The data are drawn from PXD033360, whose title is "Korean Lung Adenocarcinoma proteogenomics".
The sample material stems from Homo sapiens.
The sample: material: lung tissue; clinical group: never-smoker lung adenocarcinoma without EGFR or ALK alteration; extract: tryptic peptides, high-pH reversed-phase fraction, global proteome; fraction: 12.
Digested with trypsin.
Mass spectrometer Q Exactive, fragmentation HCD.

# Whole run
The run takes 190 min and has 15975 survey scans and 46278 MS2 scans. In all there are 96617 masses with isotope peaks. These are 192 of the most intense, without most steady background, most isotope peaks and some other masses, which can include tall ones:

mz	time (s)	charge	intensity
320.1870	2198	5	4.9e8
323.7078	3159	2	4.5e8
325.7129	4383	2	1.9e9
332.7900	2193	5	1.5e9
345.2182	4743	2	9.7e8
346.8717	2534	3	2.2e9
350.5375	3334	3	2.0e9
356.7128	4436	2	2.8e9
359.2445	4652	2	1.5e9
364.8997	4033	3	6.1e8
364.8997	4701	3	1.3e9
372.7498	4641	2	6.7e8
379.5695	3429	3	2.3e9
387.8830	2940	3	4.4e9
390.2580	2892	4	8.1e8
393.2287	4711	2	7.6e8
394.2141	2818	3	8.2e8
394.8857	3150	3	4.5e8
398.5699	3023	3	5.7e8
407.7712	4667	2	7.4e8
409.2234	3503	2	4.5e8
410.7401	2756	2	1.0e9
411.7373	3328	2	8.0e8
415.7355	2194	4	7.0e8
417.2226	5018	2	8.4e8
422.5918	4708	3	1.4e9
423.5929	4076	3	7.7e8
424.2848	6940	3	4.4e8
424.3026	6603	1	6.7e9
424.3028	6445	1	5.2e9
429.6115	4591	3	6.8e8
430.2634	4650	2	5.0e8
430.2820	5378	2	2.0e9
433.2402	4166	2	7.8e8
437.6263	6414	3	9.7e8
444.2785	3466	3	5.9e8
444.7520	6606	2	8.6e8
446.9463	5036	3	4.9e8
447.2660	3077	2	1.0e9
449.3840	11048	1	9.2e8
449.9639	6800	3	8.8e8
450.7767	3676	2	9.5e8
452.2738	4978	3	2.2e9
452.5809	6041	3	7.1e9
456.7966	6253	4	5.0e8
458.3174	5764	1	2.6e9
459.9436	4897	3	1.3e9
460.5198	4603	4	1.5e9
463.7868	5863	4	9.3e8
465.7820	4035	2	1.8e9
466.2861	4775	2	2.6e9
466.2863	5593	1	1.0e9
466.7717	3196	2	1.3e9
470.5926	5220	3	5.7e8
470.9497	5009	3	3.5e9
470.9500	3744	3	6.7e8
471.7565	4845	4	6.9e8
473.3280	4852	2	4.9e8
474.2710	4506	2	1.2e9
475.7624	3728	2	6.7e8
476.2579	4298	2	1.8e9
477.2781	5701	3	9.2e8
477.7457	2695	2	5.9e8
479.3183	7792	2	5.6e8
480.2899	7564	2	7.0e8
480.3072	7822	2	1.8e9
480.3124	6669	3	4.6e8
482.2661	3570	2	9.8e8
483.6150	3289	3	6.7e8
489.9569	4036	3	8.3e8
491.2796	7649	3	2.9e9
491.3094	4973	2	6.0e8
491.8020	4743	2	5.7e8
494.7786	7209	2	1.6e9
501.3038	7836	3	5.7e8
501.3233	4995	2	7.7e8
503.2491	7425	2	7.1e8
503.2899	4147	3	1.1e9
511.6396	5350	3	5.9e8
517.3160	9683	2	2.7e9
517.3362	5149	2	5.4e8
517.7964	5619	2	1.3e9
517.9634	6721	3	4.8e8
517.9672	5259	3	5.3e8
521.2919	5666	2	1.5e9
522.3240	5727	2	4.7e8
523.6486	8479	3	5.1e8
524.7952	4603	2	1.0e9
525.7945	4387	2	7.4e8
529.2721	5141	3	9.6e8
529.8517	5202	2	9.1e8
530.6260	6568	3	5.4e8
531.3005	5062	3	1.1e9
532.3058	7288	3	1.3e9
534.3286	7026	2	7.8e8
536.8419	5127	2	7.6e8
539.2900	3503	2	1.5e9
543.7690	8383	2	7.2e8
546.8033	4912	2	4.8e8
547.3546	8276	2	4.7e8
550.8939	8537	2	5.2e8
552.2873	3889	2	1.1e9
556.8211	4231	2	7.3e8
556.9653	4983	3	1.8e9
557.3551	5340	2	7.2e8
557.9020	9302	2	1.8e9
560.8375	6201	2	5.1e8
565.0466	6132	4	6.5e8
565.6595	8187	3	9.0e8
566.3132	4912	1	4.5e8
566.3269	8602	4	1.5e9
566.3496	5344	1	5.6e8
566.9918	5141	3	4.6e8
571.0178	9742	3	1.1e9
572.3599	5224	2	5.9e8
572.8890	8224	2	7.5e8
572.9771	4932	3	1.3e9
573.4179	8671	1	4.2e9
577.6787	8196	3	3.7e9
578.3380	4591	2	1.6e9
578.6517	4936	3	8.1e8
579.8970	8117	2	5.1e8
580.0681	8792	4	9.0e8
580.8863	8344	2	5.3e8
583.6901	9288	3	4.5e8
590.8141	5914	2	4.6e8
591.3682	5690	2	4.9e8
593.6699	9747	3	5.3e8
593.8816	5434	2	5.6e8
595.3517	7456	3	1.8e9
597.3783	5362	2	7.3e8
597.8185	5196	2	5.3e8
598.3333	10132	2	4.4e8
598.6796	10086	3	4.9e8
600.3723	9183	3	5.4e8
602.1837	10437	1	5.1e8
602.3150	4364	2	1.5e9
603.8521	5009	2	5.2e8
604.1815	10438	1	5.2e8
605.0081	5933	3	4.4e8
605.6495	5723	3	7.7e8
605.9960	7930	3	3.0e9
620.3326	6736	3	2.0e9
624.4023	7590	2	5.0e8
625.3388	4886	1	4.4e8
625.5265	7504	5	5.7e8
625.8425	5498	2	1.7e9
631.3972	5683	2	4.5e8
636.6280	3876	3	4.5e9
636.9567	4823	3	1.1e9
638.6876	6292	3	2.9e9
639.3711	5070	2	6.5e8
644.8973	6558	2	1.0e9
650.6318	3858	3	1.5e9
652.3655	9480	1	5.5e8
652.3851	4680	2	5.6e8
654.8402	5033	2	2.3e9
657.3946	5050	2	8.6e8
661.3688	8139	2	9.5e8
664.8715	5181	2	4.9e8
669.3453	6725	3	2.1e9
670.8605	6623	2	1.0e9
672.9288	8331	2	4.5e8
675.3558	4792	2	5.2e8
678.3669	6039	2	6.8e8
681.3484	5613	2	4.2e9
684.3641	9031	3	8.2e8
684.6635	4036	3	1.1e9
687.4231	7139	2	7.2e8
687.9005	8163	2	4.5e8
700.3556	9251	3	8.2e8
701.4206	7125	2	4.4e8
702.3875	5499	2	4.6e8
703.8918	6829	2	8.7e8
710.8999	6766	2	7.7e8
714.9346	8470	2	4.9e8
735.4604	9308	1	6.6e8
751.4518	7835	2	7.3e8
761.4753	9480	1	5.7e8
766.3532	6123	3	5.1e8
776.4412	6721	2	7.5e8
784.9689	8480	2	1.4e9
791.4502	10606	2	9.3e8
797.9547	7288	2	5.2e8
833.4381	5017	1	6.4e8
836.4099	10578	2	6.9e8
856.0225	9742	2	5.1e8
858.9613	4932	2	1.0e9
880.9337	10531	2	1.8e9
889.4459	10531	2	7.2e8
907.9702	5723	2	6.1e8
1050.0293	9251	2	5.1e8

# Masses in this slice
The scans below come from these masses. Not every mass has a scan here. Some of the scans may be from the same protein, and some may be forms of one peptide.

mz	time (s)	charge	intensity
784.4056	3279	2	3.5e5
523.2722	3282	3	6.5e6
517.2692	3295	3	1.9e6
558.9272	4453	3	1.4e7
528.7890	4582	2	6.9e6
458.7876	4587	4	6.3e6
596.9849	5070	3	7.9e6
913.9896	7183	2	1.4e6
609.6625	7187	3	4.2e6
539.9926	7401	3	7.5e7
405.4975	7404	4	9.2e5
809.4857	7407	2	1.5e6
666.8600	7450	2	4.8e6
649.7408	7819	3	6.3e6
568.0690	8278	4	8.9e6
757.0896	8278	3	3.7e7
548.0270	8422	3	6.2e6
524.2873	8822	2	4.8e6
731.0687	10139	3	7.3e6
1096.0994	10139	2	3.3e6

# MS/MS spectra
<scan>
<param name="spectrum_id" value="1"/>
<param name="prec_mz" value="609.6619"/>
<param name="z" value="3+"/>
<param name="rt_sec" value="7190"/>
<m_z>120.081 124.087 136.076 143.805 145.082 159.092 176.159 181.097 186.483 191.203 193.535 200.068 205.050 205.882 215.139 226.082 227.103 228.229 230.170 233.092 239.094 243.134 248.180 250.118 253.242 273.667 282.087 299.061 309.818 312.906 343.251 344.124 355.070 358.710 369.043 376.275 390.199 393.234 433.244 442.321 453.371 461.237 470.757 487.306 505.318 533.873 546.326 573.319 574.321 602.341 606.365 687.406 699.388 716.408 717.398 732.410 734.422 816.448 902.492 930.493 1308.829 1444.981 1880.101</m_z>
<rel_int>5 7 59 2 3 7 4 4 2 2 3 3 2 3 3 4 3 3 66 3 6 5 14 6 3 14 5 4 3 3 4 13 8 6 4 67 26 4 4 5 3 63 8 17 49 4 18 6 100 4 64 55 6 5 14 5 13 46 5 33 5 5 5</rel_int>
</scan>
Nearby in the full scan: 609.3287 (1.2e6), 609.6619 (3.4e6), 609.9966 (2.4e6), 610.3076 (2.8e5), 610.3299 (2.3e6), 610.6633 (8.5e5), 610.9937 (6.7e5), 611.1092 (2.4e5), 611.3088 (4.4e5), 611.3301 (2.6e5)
Peptide call: (tmt)-C(cam)AILENYQTEK(tmt) [very high]
From: Serine--tRNA ligase, cytoplasmic (SARS1, P49591)
Fragment annotation:
574.321,b3
376.275,y1
230.170,whole tag
606.365,y3
461.237,b2
136.076,imm(Y)
687.406,b4
505.318,y2
816.448,b5
930.493,b6
390.199,b1
546.326,a3
487.306,y2-18
717.398,y4-17
734.422,y4
358.710,y4-18(2+)
243.134,LE internal
902.492,a6
716.408,y4-18
433.244,a2
215.139,LE-28 internal

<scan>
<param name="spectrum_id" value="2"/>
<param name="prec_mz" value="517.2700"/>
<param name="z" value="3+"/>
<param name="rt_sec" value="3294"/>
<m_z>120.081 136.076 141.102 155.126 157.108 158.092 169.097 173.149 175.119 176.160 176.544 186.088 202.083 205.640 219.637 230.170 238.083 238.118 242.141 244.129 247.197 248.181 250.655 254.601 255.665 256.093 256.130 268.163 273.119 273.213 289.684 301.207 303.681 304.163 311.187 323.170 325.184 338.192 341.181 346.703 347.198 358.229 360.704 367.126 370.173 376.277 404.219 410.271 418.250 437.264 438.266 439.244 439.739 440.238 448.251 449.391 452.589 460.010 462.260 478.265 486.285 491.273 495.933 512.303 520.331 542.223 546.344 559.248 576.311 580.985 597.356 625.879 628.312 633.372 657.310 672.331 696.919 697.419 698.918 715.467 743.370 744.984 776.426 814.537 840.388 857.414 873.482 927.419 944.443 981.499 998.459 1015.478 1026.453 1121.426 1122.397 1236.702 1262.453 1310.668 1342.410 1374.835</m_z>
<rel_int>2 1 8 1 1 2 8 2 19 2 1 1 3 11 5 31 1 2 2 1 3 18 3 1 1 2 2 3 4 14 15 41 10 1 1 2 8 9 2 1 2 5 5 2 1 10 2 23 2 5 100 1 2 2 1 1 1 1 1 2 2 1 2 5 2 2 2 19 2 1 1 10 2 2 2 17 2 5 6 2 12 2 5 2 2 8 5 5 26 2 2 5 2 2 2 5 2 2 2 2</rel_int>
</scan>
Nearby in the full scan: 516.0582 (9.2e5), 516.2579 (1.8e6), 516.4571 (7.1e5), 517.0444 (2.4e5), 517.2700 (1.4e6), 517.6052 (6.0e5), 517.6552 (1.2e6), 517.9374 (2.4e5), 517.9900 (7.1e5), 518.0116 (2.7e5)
Peptide call: (tmt)-AHPASNAID(-h2o)GTER [low]; else (tmt)-AHPASNAIDGT(-h2o)ER [very low]; else (tmt)-AHPASNAIDGTE(-h2o)R [very low]
The peaks do not settle the modification site.
From: Laminin subunit alpha-5 (LAMA5, O15230)
Fragment annotation under the best match:
438.266,b2
301.207,b1
230.170,whole tag
944.443,y9
410.271,a2
559.248,y5
175.119,y1
672.331,y6
273.213,a1
743.370,y7
303.681,b4(2+)
338.192,b5-18(2+)
141.102,PA-28 internal
857.414,y8
169.097,PA internal
219.637,b2(2+)
1015.478,y10
927.419,y9-17
273.119,ASN internal
268.163,b3(2+)
202.083,SN internal
347.198,b5(2+)
158.092,y1-17
440.238,b7(2+) M+1
256.130,PAS internal
238.118,PAS-18 internal
439.739,b7(2+)
404.219,b6(2+)
256.093,D(-h2o)GT internal
840.388,y8-17
998.459,y10-17
542.223,y5-17
370.173,PASN internal
238.083,D(-h2o)GT-18 internal
304.163,y2
157.108,y1-18
186.088,NA internal

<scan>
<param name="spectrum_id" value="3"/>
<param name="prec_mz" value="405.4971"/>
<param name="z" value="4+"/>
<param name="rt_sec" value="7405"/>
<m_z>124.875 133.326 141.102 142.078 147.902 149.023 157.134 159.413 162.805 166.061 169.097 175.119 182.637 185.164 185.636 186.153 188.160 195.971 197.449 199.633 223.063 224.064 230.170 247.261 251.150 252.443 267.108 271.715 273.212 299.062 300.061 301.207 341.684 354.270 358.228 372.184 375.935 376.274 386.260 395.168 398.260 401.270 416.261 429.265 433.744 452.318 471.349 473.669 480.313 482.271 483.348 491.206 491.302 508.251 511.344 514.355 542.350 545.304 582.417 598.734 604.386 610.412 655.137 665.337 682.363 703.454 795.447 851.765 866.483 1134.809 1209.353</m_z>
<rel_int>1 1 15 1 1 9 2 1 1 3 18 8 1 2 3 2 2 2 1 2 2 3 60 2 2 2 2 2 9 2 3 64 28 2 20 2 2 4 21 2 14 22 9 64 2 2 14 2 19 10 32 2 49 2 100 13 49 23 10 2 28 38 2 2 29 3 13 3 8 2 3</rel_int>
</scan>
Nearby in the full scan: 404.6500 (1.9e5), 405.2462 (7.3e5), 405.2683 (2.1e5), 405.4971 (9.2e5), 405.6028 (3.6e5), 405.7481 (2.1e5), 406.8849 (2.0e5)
Peptide call: (tmt)-AGALLPAIHEQLR via the M+1 peak [very high]
From: Laminin subunit alpha-5 (LAMA5, O15230)
Fragment annotation:
301.207,b1
429.265,b3
230.170,whole tag
542.350,b4
682.363,y5
341.684,y5(2+)
545.304,y4
401.270,a3
358.228,b2
169.097,PA internal
141.102,PA-28 internal
795.447,y6
514.355,a4
482.271,y8(2+)
416.261,y3
273.212,a1
175.119,y1
866.483,y7
395.168,HEQ internal
665.337,y5-17
251.150,IH internal
508.251,IHEQ internal
433.744,y7(2+)
267.108,HE internal

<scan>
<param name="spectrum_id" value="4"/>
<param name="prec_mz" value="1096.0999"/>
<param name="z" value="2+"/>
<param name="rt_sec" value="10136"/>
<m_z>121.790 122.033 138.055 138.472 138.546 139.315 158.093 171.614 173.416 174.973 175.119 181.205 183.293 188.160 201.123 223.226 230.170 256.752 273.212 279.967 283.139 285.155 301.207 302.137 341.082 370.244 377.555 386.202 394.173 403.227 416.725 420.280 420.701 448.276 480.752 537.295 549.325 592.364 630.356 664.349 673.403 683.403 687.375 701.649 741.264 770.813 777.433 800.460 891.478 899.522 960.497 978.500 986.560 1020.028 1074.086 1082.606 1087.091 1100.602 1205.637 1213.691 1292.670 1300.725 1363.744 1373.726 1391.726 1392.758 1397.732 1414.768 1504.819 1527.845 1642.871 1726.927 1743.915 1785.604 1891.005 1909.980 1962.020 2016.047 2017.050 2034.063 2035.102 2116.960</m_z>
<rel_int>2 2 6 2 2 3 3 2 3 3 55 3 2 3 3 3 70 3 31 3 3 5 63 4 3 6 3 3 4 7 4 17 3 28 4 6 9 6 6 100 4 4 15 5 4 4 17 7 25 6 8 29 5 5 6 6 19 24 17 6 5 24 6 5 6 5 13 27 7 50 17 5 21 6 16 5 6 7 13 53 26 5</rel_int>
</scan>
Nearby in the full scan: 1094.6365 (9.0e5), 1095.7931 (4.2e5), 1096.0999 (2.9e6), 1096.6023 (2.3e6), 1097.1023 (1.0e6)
Peptide call: (tmt)-AFTDLNSINSVLGGGILDR [very high]
From: Prominin-1 (PROM1, O43490)
Fragment annotation:
664.349,b4
230.170,whole tag
301.207,b1
175.119,y1
1527.845,y15
273.212,a1
978.500,b7
448.276,b2
1414.768,y14
891.478,b6
1100.602,y11
1300.725,y13
1743.915,y17
1087.091,prec-18(2+)
1205.637,b9
1642.871,y16
777.433,b5
420.280,a2
1891.005,y18
687.375,y7
2017.050,b18
1397.732,y14-17
549.325,b3
960.497,b7-18
800.460,y8
403.227,y3
1504.819,b12
899.522,y9
1213.691,y12
1363.744,a11
1082.606,y11-18
1391.726,b11
630.356,y6
986.560,y10
1292.670,b10
1373.726,b11-18
285.155,LGGG internal
158.093,y1-17
386.202,y3-17
201.123,SI internal

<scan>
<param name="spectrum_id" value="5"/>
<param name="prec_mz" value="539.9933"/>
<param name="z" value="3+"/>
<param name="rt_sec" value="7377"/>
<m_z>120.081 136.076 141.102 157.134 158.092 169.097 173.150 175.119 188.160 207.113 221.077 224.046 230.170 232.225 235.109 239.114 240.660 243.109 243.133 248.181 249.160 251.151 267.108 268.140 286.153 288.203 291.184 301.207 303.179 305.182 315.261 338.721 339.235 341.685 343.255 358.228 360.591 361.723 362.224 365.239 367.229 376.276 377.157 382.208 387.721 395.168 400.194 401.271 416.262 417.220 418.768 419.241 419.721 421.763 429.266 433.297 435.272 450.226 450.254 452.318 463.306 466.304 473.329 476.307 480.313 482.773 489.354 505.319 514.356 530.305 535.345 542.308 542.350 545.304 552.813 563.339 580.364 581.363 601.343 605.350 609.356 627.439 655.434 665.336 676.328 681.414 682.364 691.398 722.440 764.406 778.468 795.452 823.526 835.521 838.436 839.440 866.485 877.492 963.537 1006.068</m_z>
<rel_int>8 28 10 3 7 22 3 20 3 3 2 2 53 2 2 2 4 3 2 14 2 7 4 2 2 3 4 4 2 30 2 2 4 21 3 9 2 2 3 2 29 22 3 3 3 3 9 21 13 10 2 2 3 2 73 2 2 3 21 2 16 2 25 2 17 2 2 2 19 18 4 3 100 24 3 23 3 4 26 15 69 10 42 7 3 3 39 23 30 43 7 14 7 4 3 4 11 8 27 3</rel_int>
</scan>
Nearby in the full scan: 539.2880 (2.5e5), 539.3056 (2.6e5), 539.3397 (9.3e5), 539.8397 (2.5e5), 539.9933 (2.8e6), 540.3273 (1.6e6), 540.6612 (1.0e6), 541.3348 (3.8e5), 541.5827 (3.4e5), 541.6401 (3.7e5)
Peptide call: (tmt)-AGALLPAIHEQLR [very high]
From: Laminin subunit alpha-5 (LAMA5, O15230)
Fragment annotation:
542.350,b4
429.266,b3
230.170,whole tag
655.434,b5
682.364,y5
963.537,y8
545.304,y4
169.097,PA internal
401.271,a3
341.685,y5(2+)
175.119,y1
514.356,a4
530.305,y9-17(2+)
795.452,y6
416.262,y3
866.485,y7
627.439,a5
141.102,PA-28 internal
358.228,b2
158.092,y1-17
665.336,y5-17
251.151,IH internal
823.526,b7
267.108,HE internal
301.207,b1
377.157,HEQ-18 internal
395.168,HEQ internal
288.203,y2
419.241,PAIH internal
239.114,HE-28 internal

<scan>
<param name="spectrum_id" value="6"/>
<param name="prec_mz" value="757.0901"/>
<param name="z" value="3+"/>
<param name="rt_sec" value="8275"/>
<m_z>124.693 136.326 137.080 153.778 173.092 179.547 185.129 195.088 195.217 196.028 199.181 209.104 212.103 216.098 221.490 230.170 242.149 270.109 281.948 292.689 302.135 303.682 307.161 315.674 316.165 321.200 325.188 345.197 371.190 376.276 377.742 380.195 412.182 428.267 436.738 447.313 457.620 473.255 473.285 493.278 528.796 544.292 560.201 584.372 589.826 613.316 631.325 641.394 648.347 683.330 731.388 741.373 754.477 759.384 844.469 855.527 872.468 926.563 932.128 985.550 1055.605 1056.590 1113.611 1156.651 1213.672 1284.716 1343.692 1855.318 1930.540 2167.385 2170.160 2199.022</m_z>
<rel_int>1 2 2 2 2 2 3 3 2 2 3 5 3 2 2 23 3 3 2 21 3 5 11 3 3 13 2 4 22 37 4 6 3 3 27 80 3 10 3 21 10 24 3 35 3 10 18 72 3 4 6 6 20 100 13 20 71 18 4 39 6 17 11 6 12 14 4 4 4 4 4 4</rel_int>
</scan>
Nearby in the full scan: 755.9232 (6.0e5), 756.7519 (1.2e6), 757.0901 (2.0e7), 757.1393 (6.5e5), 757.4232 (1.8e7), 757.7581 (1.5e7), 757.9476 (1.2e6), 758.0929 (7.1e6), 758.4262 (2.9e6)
Peptide call: (tmt)-DQASQLLAGTEATLGHAK(tmt) [very high]
From: Laminin subunit alpha-5 (LAMA5, O15230)
Fragment annotation:
759.384,b5
447.313,y2
641.394,y4
872.468,b6
985.550,b7
376.276,y1
584.372,y3
544.292,b3
230.170,whole tag
292.689,y3(2+)
754.477,y5
855.527,y6
631.325,b4
926.563,y7
1056.590,b8
1284.716,y11
321.200,y4(2+)
844.469,a6
1213.672,y10
1113.611,b9
613.316,b4-18
473.255,b2
1156.651,y9
741.373,b5-18
1055.605,y8
731.388,a5
209.104,HA internal
345.197,b1
377.742,y5(2+)
1343.692,b11
242.149,QL internal
428.267,y6(2+)
302.135,TEA internal
185.129,LA internal
195.088,GH internal
173.092,AT internal
216.098,SQ internal

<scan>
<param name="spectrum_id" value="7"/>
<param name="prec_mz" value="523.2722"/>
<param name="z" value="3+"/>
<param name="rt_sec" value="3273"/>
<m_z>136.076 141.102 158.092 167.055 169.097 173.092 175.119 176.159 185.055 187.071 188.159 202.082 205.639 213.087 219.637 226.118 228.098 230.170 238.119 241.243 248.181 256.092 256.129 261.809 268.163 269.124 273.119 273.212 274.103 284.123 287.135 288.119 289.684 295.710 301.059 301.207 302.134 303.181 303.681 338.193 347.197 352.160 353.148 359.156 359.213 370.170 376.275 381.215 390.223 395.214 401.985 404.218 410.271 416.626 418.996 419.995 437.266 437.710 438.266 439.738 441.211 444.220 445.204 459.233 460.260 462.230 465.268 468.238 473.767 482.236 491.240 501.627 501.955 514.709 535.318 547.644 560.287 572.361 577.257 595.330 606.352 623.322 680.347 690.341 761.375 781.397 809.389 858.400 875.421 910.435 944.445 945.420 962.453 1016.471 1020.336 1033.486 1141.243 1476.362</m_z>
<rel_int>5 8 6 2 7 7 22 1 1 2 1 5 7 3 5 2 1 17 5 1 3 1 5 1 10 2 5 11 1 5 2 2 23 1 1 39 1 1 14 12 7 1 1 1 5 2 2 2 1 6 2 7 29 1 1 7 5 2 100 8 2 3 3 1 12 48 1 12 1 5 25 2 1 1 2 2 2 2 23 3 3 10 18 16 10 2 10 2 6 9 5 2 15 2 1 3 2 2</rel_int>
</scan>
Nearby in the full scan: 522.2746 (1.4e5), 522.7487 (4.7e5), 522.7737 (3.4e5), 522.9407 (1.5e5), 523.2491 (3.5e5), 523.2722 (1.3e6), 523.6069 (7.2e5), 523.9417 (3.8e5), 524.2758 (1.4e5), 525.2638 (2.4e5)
Peptide call: (tmt)-AHPASNAIDGTER [very high]
From: Laminin subunit alpha-5 (LAMA5, O15230)
Fragment annotation:
438.266,b2
462.230,y4
301.207,b1
410.271,a2
577.257,y5
175.119,y1
230.170,whole tag
690.341,y6
962.453,y9
303.681,b4(2+)
338.193,b5-18(2+)
273.212,a1
761.375,y7
268.163,b3(2+)
439.738,b7(2+)
141.102,PA-28 internal
404.218,b6(2+)
169.097,PA internal
347.197,b5(2+)
875.421,y8
395.214,b6-18(2+)
158.092,y1-17
219.637,b2(2+)
944.445,y9-18
238.119,PAS-18 internal
273.119,ASN internal
202.082,SN internal
256.129,PAS internal
445.204,y4-17
444.220,y4-18
1033.486,y10
606.352,b4
1016.471,y10-17
287.135,y2-17
288.119,GTE internal
370.170,PASN internal
945.420,y9-17
858.400,y8-17
535.318,b3
441.211,PASNA internal
274.103,DGT internal
256.092,DGT-18 internal

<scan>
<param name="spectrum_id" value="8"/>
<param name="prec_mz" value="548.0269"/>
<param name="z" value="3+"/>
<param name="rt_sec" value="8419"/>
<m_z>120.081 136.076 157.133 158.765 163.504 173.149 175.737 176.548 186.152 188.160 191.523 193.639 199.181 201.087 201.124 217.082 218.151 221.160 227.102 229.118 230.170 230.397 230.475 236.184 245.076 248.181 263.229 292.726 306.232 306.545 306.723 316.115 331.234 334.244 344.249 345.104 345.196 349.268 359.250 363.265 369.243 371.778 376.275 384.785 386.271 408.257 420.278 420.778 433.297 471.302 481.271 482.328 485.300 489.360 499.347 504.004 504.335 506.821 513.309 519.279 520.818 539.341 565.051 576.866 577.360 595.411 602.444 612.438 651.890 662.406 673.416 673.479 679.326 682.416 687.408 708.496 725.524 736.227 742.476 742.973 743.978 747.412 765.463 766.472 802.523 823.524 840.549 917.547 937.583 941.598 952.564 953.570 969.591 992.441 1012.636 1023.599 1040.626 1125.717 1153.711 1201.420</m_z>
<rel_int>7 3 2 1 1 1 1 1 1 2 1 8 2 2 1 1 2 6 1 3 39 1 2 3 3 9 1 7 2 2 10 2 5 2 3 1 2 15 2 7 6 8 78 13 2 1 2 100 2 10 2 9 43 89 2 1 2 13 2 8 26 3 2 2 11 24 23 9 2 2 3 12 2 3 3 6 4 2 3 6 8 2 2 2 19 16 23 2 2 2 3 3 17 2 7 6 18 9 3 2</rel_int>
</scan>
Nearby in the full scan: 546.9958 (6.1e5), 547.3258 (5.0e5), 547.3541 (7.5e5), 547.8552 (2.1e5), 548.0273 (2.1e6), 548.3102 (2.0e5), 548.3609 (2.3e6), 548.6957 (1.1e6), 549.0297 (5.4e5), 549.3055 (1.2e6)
Peptide call: (tmt)-RLLIDEAILK(tmt) [very high]
From: Serine--tRNA ligase, cytoplasmic (SARS1, P49591)
Fragment annotation:
420.778,b5(2+)
489.360,y2
376.275,y1
485.300,b6(2+)
230.170,whole tag
520.818,b7(2+)
595.411,b3-17
602.444,y3
840.549,b5
802.523,y5
1040.626,b7
969.591,b6
823.524,b5-17
673.479,y4
577.360,b8(2+)
306.723,b3(2+)
482.328,b2-17
1125.717,a8
612.438,b3
193.639,b1(2+)
1012.636,a7
363.265,b4(2+)
1023.599,b7-17
708.496,b4-17
725.524,b4
953.570,b6-17 M+1
952.564,b6-17
245.076,DE internal
229.118,ID internal
1153.711,b8
917.547,y6
941.598,a6
386.271,b1
201.087,EA internal
316.115,DEA internal
359.250,y1-17
217.082,DE-28 internal
201.124,ID-28 internal

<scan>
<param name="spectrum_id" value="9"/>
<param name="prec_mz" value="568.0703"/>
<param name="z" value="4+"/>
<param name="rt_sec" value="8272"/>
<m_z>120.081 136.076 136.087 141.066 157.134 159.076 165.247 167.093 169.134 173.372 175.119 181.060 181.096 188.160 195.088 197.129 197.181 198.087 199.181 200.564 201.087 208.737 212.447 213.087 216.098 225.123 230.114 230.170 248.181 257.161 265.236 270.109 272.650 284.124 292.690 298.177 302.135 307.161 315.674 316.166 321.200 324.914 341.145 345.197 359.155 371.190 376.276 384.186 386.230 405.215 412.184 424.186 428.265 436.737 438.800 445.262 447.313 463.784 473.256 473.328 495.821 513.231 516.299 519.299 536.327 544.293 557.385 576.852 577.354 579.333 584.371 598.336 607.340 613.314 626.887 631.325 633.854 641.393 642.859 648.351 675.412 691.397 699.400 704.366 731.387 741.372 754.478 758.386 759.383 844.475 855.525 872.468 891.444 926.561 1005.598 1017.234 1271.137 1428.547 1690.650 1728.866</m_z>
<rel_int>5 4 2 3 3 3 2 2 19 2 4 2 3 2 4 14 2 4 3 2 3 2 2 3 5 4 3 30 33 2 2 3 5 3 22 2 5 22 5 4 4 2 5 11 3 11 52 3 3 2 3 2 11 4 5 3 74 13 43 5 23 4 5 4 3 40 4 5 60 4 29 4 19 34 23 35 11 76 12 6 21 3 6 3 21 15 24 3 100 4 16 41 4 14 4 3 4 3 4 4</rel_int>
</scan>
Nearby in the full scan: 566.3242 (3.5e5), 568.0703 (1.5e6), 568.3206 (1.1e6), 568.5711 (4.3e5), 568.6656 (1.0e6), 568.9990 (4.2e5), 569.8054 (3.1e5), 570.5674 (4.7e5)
The same neutral mass as scan 6, in a different charge state and at about the same time. The peaks in common include that scan's y3, y3(2+), y4, y4(2+), y5, y6, y6(2+) and y7.
Peptide call: (tmt)-DQASQLLAGTEATLGHAK(tmt) [very high]
From: Laminin subunit alpha-5 (LAMA5, O15230)
Fragment annotation:
759.383,b5
641.393,y4
447.313,y2
376.276,y1
473.256,b2
872.468,b6
544.293,b3
631.325,b4
613.314,b4-18
230.170,whole tag
584.371,y3
754.478,y5
292.690,y3(2+)
731.387,a5
607.340,y10(2+)
855.525,y6
741.372,b5-18
926.561,y7
463.784,y7(2+)
642.859,y11(2+)
633.854,y11-18(2+)
345.197,b1
428.265,y6(2+)
699.400,y12(2+)
216.098,SQ internal
302.135,TEA internal
516.299,a3
321.200,y4(2+)
519.299,y8-18(2+)
598.336,y10-18(2+)
198.087,SQ-18 internal
844.475,a6
195.088,GH internal
359.155,AGTE internal
445.262,a2
159.076,AS internal
201.087,EA internal
141.066,AS-18 internal
284.124,TEA-18 internal
230.114,AGT internal
167.093,GH-28 internal

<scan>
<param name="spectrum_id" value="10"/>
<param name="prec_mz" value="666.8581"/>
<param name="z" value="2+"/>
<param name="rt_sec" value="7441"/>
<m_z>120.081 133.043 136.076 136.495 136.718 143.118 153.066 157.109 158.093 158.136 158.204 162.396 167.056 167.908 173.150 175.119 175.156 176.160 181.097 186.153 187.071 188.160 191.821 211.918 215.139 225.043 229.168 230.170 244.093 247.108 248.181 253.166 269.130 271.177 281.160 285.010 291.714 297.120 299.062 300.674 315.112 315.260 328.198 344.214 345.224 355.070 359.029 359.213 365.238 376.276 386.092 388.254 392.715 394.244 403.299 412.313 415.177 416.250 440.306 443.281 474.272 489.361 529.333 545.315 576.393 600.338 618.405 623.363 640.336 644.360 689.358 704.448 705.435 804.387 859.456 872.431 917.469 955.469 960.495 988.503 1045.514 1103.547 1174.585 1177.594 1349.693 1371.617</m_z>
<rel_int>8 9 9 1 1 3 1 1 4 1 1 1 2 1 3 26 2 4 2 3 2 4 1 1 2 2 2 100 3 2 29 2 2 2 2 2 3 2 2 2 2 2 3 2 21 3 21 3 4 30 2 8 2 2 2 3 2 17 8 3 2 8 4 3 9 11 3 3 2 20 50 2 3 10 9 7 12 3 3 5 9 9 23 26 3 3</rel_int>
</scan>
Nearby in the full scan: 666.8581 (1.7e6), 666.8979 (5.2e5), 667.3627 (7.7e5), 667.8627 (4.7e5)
Peptide call: (tmt)-WIDGTGEGLR [very high]
From: Glutamine synthetase (GLUL, P15104)
Fragment annotation:
230.170,whole tag
689.358,y7
175.119,y1
345.224,y3
644.360,b3
416.250,b1
917.469,y9
804.387,y8
859.456,b6
1045.514,b8
388.254,a1
988.503,b7
529.333,b2
158.093,y1-17
244.093,GEG internal
328.198,y3-17
960.495,a7
271.177,y2-17
474.272,y4
157.109,y1-18

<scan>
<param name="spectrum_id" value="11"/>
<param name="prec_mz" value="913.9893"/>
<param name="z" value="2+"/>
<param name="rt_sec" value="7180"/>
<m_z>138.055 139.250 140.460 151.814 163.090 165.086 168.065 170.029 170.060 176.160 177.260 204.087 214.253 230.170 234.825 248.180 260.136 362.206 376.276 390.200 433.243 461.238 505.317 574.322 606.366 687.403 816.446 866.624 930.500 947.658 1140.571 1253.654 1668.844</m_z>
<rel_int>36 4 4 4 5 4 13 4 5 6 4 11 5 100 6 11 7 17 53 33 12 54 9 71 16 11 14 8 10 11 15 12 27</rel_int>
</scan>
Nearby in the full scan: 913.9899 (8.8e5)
The same neutral mass as scan 1, in a different charge state and at about the same time. Recurring here: that scan's b2, b3, b4, b5, b6, y1, y2 and y3.
Peptide call: (tmt)-C(cam)AILENYQTEK(tmt) [very high]
From: Serine--tRNA ligase, cytoplasmic (SARS1, P49591)
Fragment annotation:
230.170,whole tag
574.322,b3
461.238,b2
376.276,y1
390.200,b1
362.206,a1
606.366,y3
1140.571,y7
816.446,b5
1253.654,y8
433.243,a2
687.403,b4
930.500,b6
505.317,y2

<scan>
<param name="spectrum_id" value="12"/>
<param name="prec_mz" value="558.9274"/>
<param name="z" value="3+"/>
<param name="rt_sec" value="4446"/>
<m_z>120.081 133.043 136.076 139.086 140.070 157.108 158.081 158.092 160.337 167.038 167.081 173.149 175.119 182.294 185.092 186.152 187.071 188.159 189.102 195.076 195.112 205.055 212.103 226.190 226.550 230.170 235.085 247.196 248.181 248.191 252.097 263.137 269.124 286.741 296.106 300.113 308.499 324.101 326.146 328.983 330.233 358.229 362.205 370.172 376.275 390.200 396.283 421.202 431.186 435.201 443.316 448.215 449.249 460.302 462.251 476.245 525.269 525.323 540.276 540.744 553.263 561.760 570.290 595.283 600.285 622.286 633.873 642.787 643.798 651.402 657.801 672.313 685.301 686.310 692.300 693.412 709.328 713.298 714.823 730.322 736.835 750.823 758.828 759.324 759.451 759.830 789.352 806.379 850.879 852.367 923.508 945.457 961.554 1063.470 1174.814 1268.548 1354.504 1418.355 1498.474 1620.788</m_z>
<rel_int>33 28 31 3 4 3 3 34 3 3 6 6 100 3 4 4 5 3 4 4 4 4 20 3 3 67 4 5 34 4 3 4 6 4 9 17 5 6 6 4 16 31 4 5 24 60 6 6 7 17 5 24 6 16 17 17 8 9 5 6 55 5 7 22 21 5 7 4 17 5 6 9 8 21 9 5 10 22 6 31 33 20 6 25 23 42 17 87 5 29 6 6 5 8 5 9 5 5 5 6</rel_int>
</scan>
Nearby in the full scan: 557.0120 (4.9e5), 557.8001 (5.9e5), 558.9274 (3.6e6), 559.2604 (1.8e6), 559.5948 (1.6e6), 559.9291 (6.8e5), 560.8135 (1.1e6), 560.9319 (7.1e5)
Peptide call: (tmt)-C(cam)YC(cam)RPNFSGER [very high]
From: Laminin subunit alpha-5 (LAMA5, O15230)
Fragment annotation:
175.119,y1
806.379,y7
230.170,whole tag
390.200,b1
553.263,b2
158.092,y1-17
120.081,imm(F)
136.076,imm(Y)
852.367,b4-17
133.043,imm(C(cam))
448.215,y4
713.298,b3
595.283,y5
686.310,b9(2+)
212.103,PN internal
750.823,b10(2+)
435.201,b4(2+)
789.352,y7-17
709.328,y6
1268.548,y10-17
296.106,YC(cam)-28 internal
692.300,y6-17
685.301,a3
525.269,a2
1063.470,b6-17
431.186,y4-17
657.801,b8(2+)
324.101,YC(cam) internal
540.744,b6(2+)
945.457,y8-17
561.760,y9(2+)
187.071,GE internal
362.205,a1
157.108,y1-18

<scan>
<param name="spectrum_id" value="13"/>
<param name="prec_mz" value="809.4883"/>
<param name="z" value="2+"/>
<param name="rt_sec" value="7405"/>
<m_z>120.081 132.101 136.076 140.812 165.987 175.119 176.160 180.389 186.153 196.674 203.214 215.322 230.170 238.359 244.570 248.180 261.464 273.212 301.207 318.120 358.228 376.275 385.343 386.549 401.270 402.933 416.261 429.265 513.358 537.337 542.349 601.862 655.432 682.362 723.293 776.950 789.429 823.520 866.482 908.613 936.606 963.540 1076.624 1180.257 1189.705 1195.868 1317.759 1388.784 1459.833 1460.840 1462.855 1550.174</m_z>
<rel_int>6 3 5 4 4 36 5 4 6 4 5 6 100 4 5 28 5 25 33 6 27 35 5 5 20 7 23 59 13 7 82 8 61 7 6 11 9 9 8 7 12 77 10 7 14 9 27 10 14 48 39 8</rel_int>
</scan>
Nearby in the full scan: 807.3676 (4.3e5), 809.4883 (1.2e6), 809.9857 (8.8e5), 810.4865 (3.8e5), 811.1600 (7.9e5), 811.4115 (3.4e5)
Same neutral mass as scan 5, at another charge and at about the same time. Shared peaks include that scan's b4, b5, b7, y1, y3, y5, y7 and y8.
Peptide call: (tmt)-AGALLPAIHEQLR [very high]
From: Laminin subunit alpha-5 (LAMA5, O15230)
Fragment annotation:
230.170,whole tag
542.349,b4
963.540,y8
655.432,b5
429.265,b3
175.119,y1
301.207,b1
358.228,b2
1317.759,y12
273.212,a1
416.261,y3
401.270,a3
1189.705,y10
936.606,b8
1076.624,y9
823.520,b7
601.862,b10(2+)
866.482,y7
682.362,y5
908.613,a8
537.337,b9(2+)

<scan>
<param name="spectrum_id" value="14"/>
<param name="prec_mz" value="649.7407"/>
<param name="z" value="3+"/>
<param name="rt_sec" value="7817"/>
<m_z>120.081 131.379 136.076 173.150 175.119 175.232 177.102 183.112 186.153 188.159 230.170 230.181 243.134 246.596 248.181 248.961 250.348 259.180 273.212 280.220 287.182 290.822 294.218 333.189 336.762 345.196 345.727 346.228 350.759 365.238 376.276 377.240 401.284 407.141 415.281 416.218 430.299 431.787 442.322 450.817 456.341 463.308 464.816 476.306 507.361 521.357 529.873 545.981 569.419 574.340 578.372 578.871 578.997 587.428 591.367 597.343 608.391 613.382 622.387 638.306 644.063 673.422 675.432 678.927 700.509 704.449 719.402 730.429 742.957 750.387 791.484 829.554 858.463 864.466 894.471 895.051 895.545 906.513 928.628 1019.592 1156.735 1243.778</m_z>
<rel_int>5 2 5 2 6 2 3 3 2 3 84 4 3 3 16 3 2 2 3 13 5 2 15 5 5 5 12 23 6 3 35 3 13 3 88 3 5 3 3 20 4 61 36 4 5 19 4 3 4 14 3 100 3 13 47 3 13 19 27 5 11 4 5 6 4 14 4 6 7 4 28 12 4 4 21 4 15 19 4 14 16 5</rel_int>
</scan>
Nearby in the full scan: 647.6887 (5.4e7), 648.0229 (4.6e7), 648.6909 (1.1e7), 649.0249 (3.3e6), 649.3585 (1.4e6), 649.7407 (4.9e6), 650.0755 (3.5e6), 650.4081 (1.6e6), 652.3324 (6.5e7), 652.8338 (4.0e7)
Peptide call: (tmt)-K(tmt)IEVLDSLQSK(tmt) [very high]
From: Mitofusin-2 (MFN2, O95140)
Fragment annotation:
578.871,b6(2+)
415.281,b3(2+)
230.170,whole tag
463.308,y2
591.367,y3
464.816,b4(2+)
376.276,y1
791.484,y5
622.387,b7(2+)
906.513,y6
521.357,b5(2+)
613.382,b7-18(2+)
1156.735,b6
294.218,b1(2+)
704.449,y4
574.340,y3-17
1019.592,y7
587.428,b1
829.554,b3
644.063,prec-17(3+)
742.957,b9(2+)
350.759,b2(2+)
678.927,b8(2+)
287.182,y3-18(2+)
1243.778,b7
928.628,b4
700.509,b2
243.134,IE internal

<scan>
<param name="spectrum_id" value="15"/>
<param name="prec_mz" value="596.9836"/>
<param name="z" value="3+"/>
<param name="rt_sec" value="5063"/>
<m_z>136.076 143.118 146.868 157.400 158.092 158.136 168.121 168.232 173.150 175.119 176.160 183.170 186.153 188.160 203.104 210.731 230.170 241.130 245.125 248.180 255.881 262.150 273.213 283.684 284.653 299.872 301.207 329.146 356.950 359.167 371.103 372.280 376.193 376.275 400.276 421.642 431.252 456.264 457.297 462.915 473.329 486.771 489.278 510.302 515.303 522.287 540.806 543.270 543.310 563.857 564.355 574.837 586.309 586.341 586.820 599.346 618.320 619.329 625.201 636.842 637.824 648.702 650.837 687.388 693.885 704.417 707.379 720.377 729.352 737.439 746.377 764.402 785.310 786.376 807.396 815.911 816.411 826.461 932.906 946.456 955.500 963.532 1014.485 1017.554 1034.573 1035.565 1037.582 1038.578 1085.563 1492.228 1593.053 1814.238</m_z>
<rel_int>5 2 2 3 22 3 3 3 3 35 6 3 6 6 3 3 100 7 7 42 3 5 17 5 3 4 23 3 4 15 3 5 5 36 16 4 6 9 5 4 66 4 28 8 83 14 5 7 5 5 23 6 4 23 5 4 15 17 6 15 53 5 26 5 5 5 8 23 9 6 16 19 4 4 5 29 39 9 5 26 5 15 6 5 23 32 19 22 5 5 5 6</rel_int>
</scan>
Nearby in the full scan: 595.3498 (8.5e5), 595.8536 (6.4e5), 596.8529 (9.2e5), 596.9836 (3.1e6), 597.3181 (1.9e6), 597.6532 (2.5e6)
Peptide call: (tmt)-AVDATREAQELNSR [very high]
From: Laminin subunit alpha-5 (LAMA5, O15230)
Fragment annotation:
230.170,whole tag
515.303,b3
637.824,y11(2+)
175.119,y1
489.278,y4
946.456,y8
650.837,b10(2+)
301.207,b1
586.341,b4
158.092,y1-17
764.402,b12(2+)
273.213,a1
400.276,b2
746.377,y6
359.167,y3-17
618.320,y5
522.287,b8(2+)
826.461,b6-17
729.352,y6-17
707.379,b11(2+)
245.125,y2-17
543.270,y9-17(2+)
955.500,b7-17
262.150,y2
687.388,b5
376.193,y3
372.280,a2
486.771,b7(2+)
329.146,EAQ internal

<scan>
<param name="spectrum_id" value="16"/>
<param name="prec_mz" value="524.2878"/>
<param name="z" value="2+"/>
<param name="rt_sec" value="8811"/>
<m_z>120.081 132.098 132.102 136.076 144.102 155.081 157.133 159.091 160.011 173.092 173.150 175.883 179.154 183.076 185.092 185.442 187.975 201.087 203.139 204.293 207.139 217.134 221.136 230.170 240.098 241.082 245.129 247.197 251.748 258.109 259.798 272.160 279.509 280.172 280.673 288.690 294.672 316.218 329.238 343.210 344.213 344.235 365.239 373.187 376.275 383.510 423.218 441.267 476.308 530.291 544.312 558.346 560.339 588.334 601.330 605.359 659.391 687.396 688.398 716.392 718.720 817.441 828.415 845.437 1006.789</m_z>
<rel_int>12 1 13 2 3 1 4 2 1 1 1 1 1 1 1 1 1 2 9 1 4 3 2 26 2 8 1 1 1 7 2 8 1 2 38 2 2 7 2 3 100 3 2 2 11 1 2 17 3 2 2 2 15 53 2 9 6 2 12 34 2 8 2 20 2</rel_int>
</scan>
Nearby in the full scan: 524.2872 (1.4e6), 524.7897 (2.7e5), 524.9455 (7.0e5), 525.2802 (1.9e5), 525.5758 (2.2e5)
Peptide call: (tmt)-NPFQEAI [very high]
From: Sec1 family domain-containing protein 1 (SCFD1, Q8WVM8)
Fragment annotation:
344.213,b1
588.334,b3
716.392,b4
230.170,whole tag
845.437,b5
441.267,b2
560.339,a3
132.102,y1
120.081,imm(F)
688.398,a4
203.139,y2
817.441,a5
258.109,QE internal
316.218,a1
217.134,PF-28 internal
828.415,b5-17
240.098,QE-18 internal
373.187,PFQ internal
201.087,EA internal
245.129,PF internal
173.092,EA-28 internal
183.076,EA-18 internal

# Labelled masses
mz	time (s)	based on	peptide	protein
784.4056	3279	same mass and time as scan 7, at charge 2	(tmt)-AHPASNAIDGTER	LAMA5
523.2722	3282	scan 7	(tmt)-AHPASNAIDGTER	LAMA5
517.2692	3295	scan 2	(tmt)-AHPASNAID(-h2o)GTER (site uncertain)	LAMA5
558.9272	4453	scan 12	(tmt)-C(cam)YC(cam)RPNFSGER	LAMA5
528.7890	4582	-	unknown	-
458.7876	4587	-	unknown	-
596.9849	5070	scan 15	(tmt)-AVDATREAQELNSR	LAMA5
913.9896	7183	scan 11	(tmt)-C(cam)AILENYQTEK(tmt)	SARS1
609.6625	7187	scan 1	(tmt)-C(cam)AILENYQTEK(tmt)	SARS1
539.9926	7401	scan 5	(tmt)-AGALLPAIHEQLR	LAMA5
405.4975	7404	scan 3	(tmt)-AGALLPAIHEQLR via the M+1 peak	LAMA5
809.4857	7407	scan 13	(tmt)-AGALLPAIHEQLR	LAMA5
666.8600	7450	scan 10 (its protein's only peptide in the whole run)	(tmt)-WIDGTGEGLR	GLUL (rests on one peptide)
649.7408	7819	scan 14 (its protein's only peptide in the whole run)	(tmt)-K(tmt)IEVLDSLQSK(tmt)	MFN2 (rests on one peptide)
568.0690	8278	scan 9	(tmt)-DQASQLLAGTEATLGHAK(tmt)	LAMA5
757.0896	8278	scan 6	(tmt)-DQASQLLAGTEATLGHAK(tmt)	LAMA5
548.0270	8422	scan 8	(tmt)-RLLIDEAILK(tmt)	SARS1
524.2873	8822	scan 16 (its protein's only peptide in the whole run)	(tmt)-NPFQEAI	SCFD1 (rests on one peptide)
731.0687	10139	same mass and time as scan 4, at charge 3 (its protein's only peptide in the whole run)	(tmt)-AFTDLNSINSVLGGGILDR	PROM1 (rests on one peptide)
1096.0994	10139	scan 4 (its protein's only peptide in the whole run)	(tmt)-AFTDLNSINSVLGGGILDR	PROM1 (rests on one peptide)

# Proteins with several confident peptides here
- Scans 1, 8 and 11: 2 peptides of Serine--tRNA ligase, cytoplasmic (SARS1, P49591). These scans cover residues 107-116 and 438-448 of its 514 residues.
- Scans 2, 3, 5, 6, 7, 9, 12, 13 and 15: 5 peptides of Laminin subunit alpha-5 (LAMA5, O15230). These scans cover residues 114-126, 447-457, 2181-2193, 2259-2276 and 2391-2404 of its 3695 residues.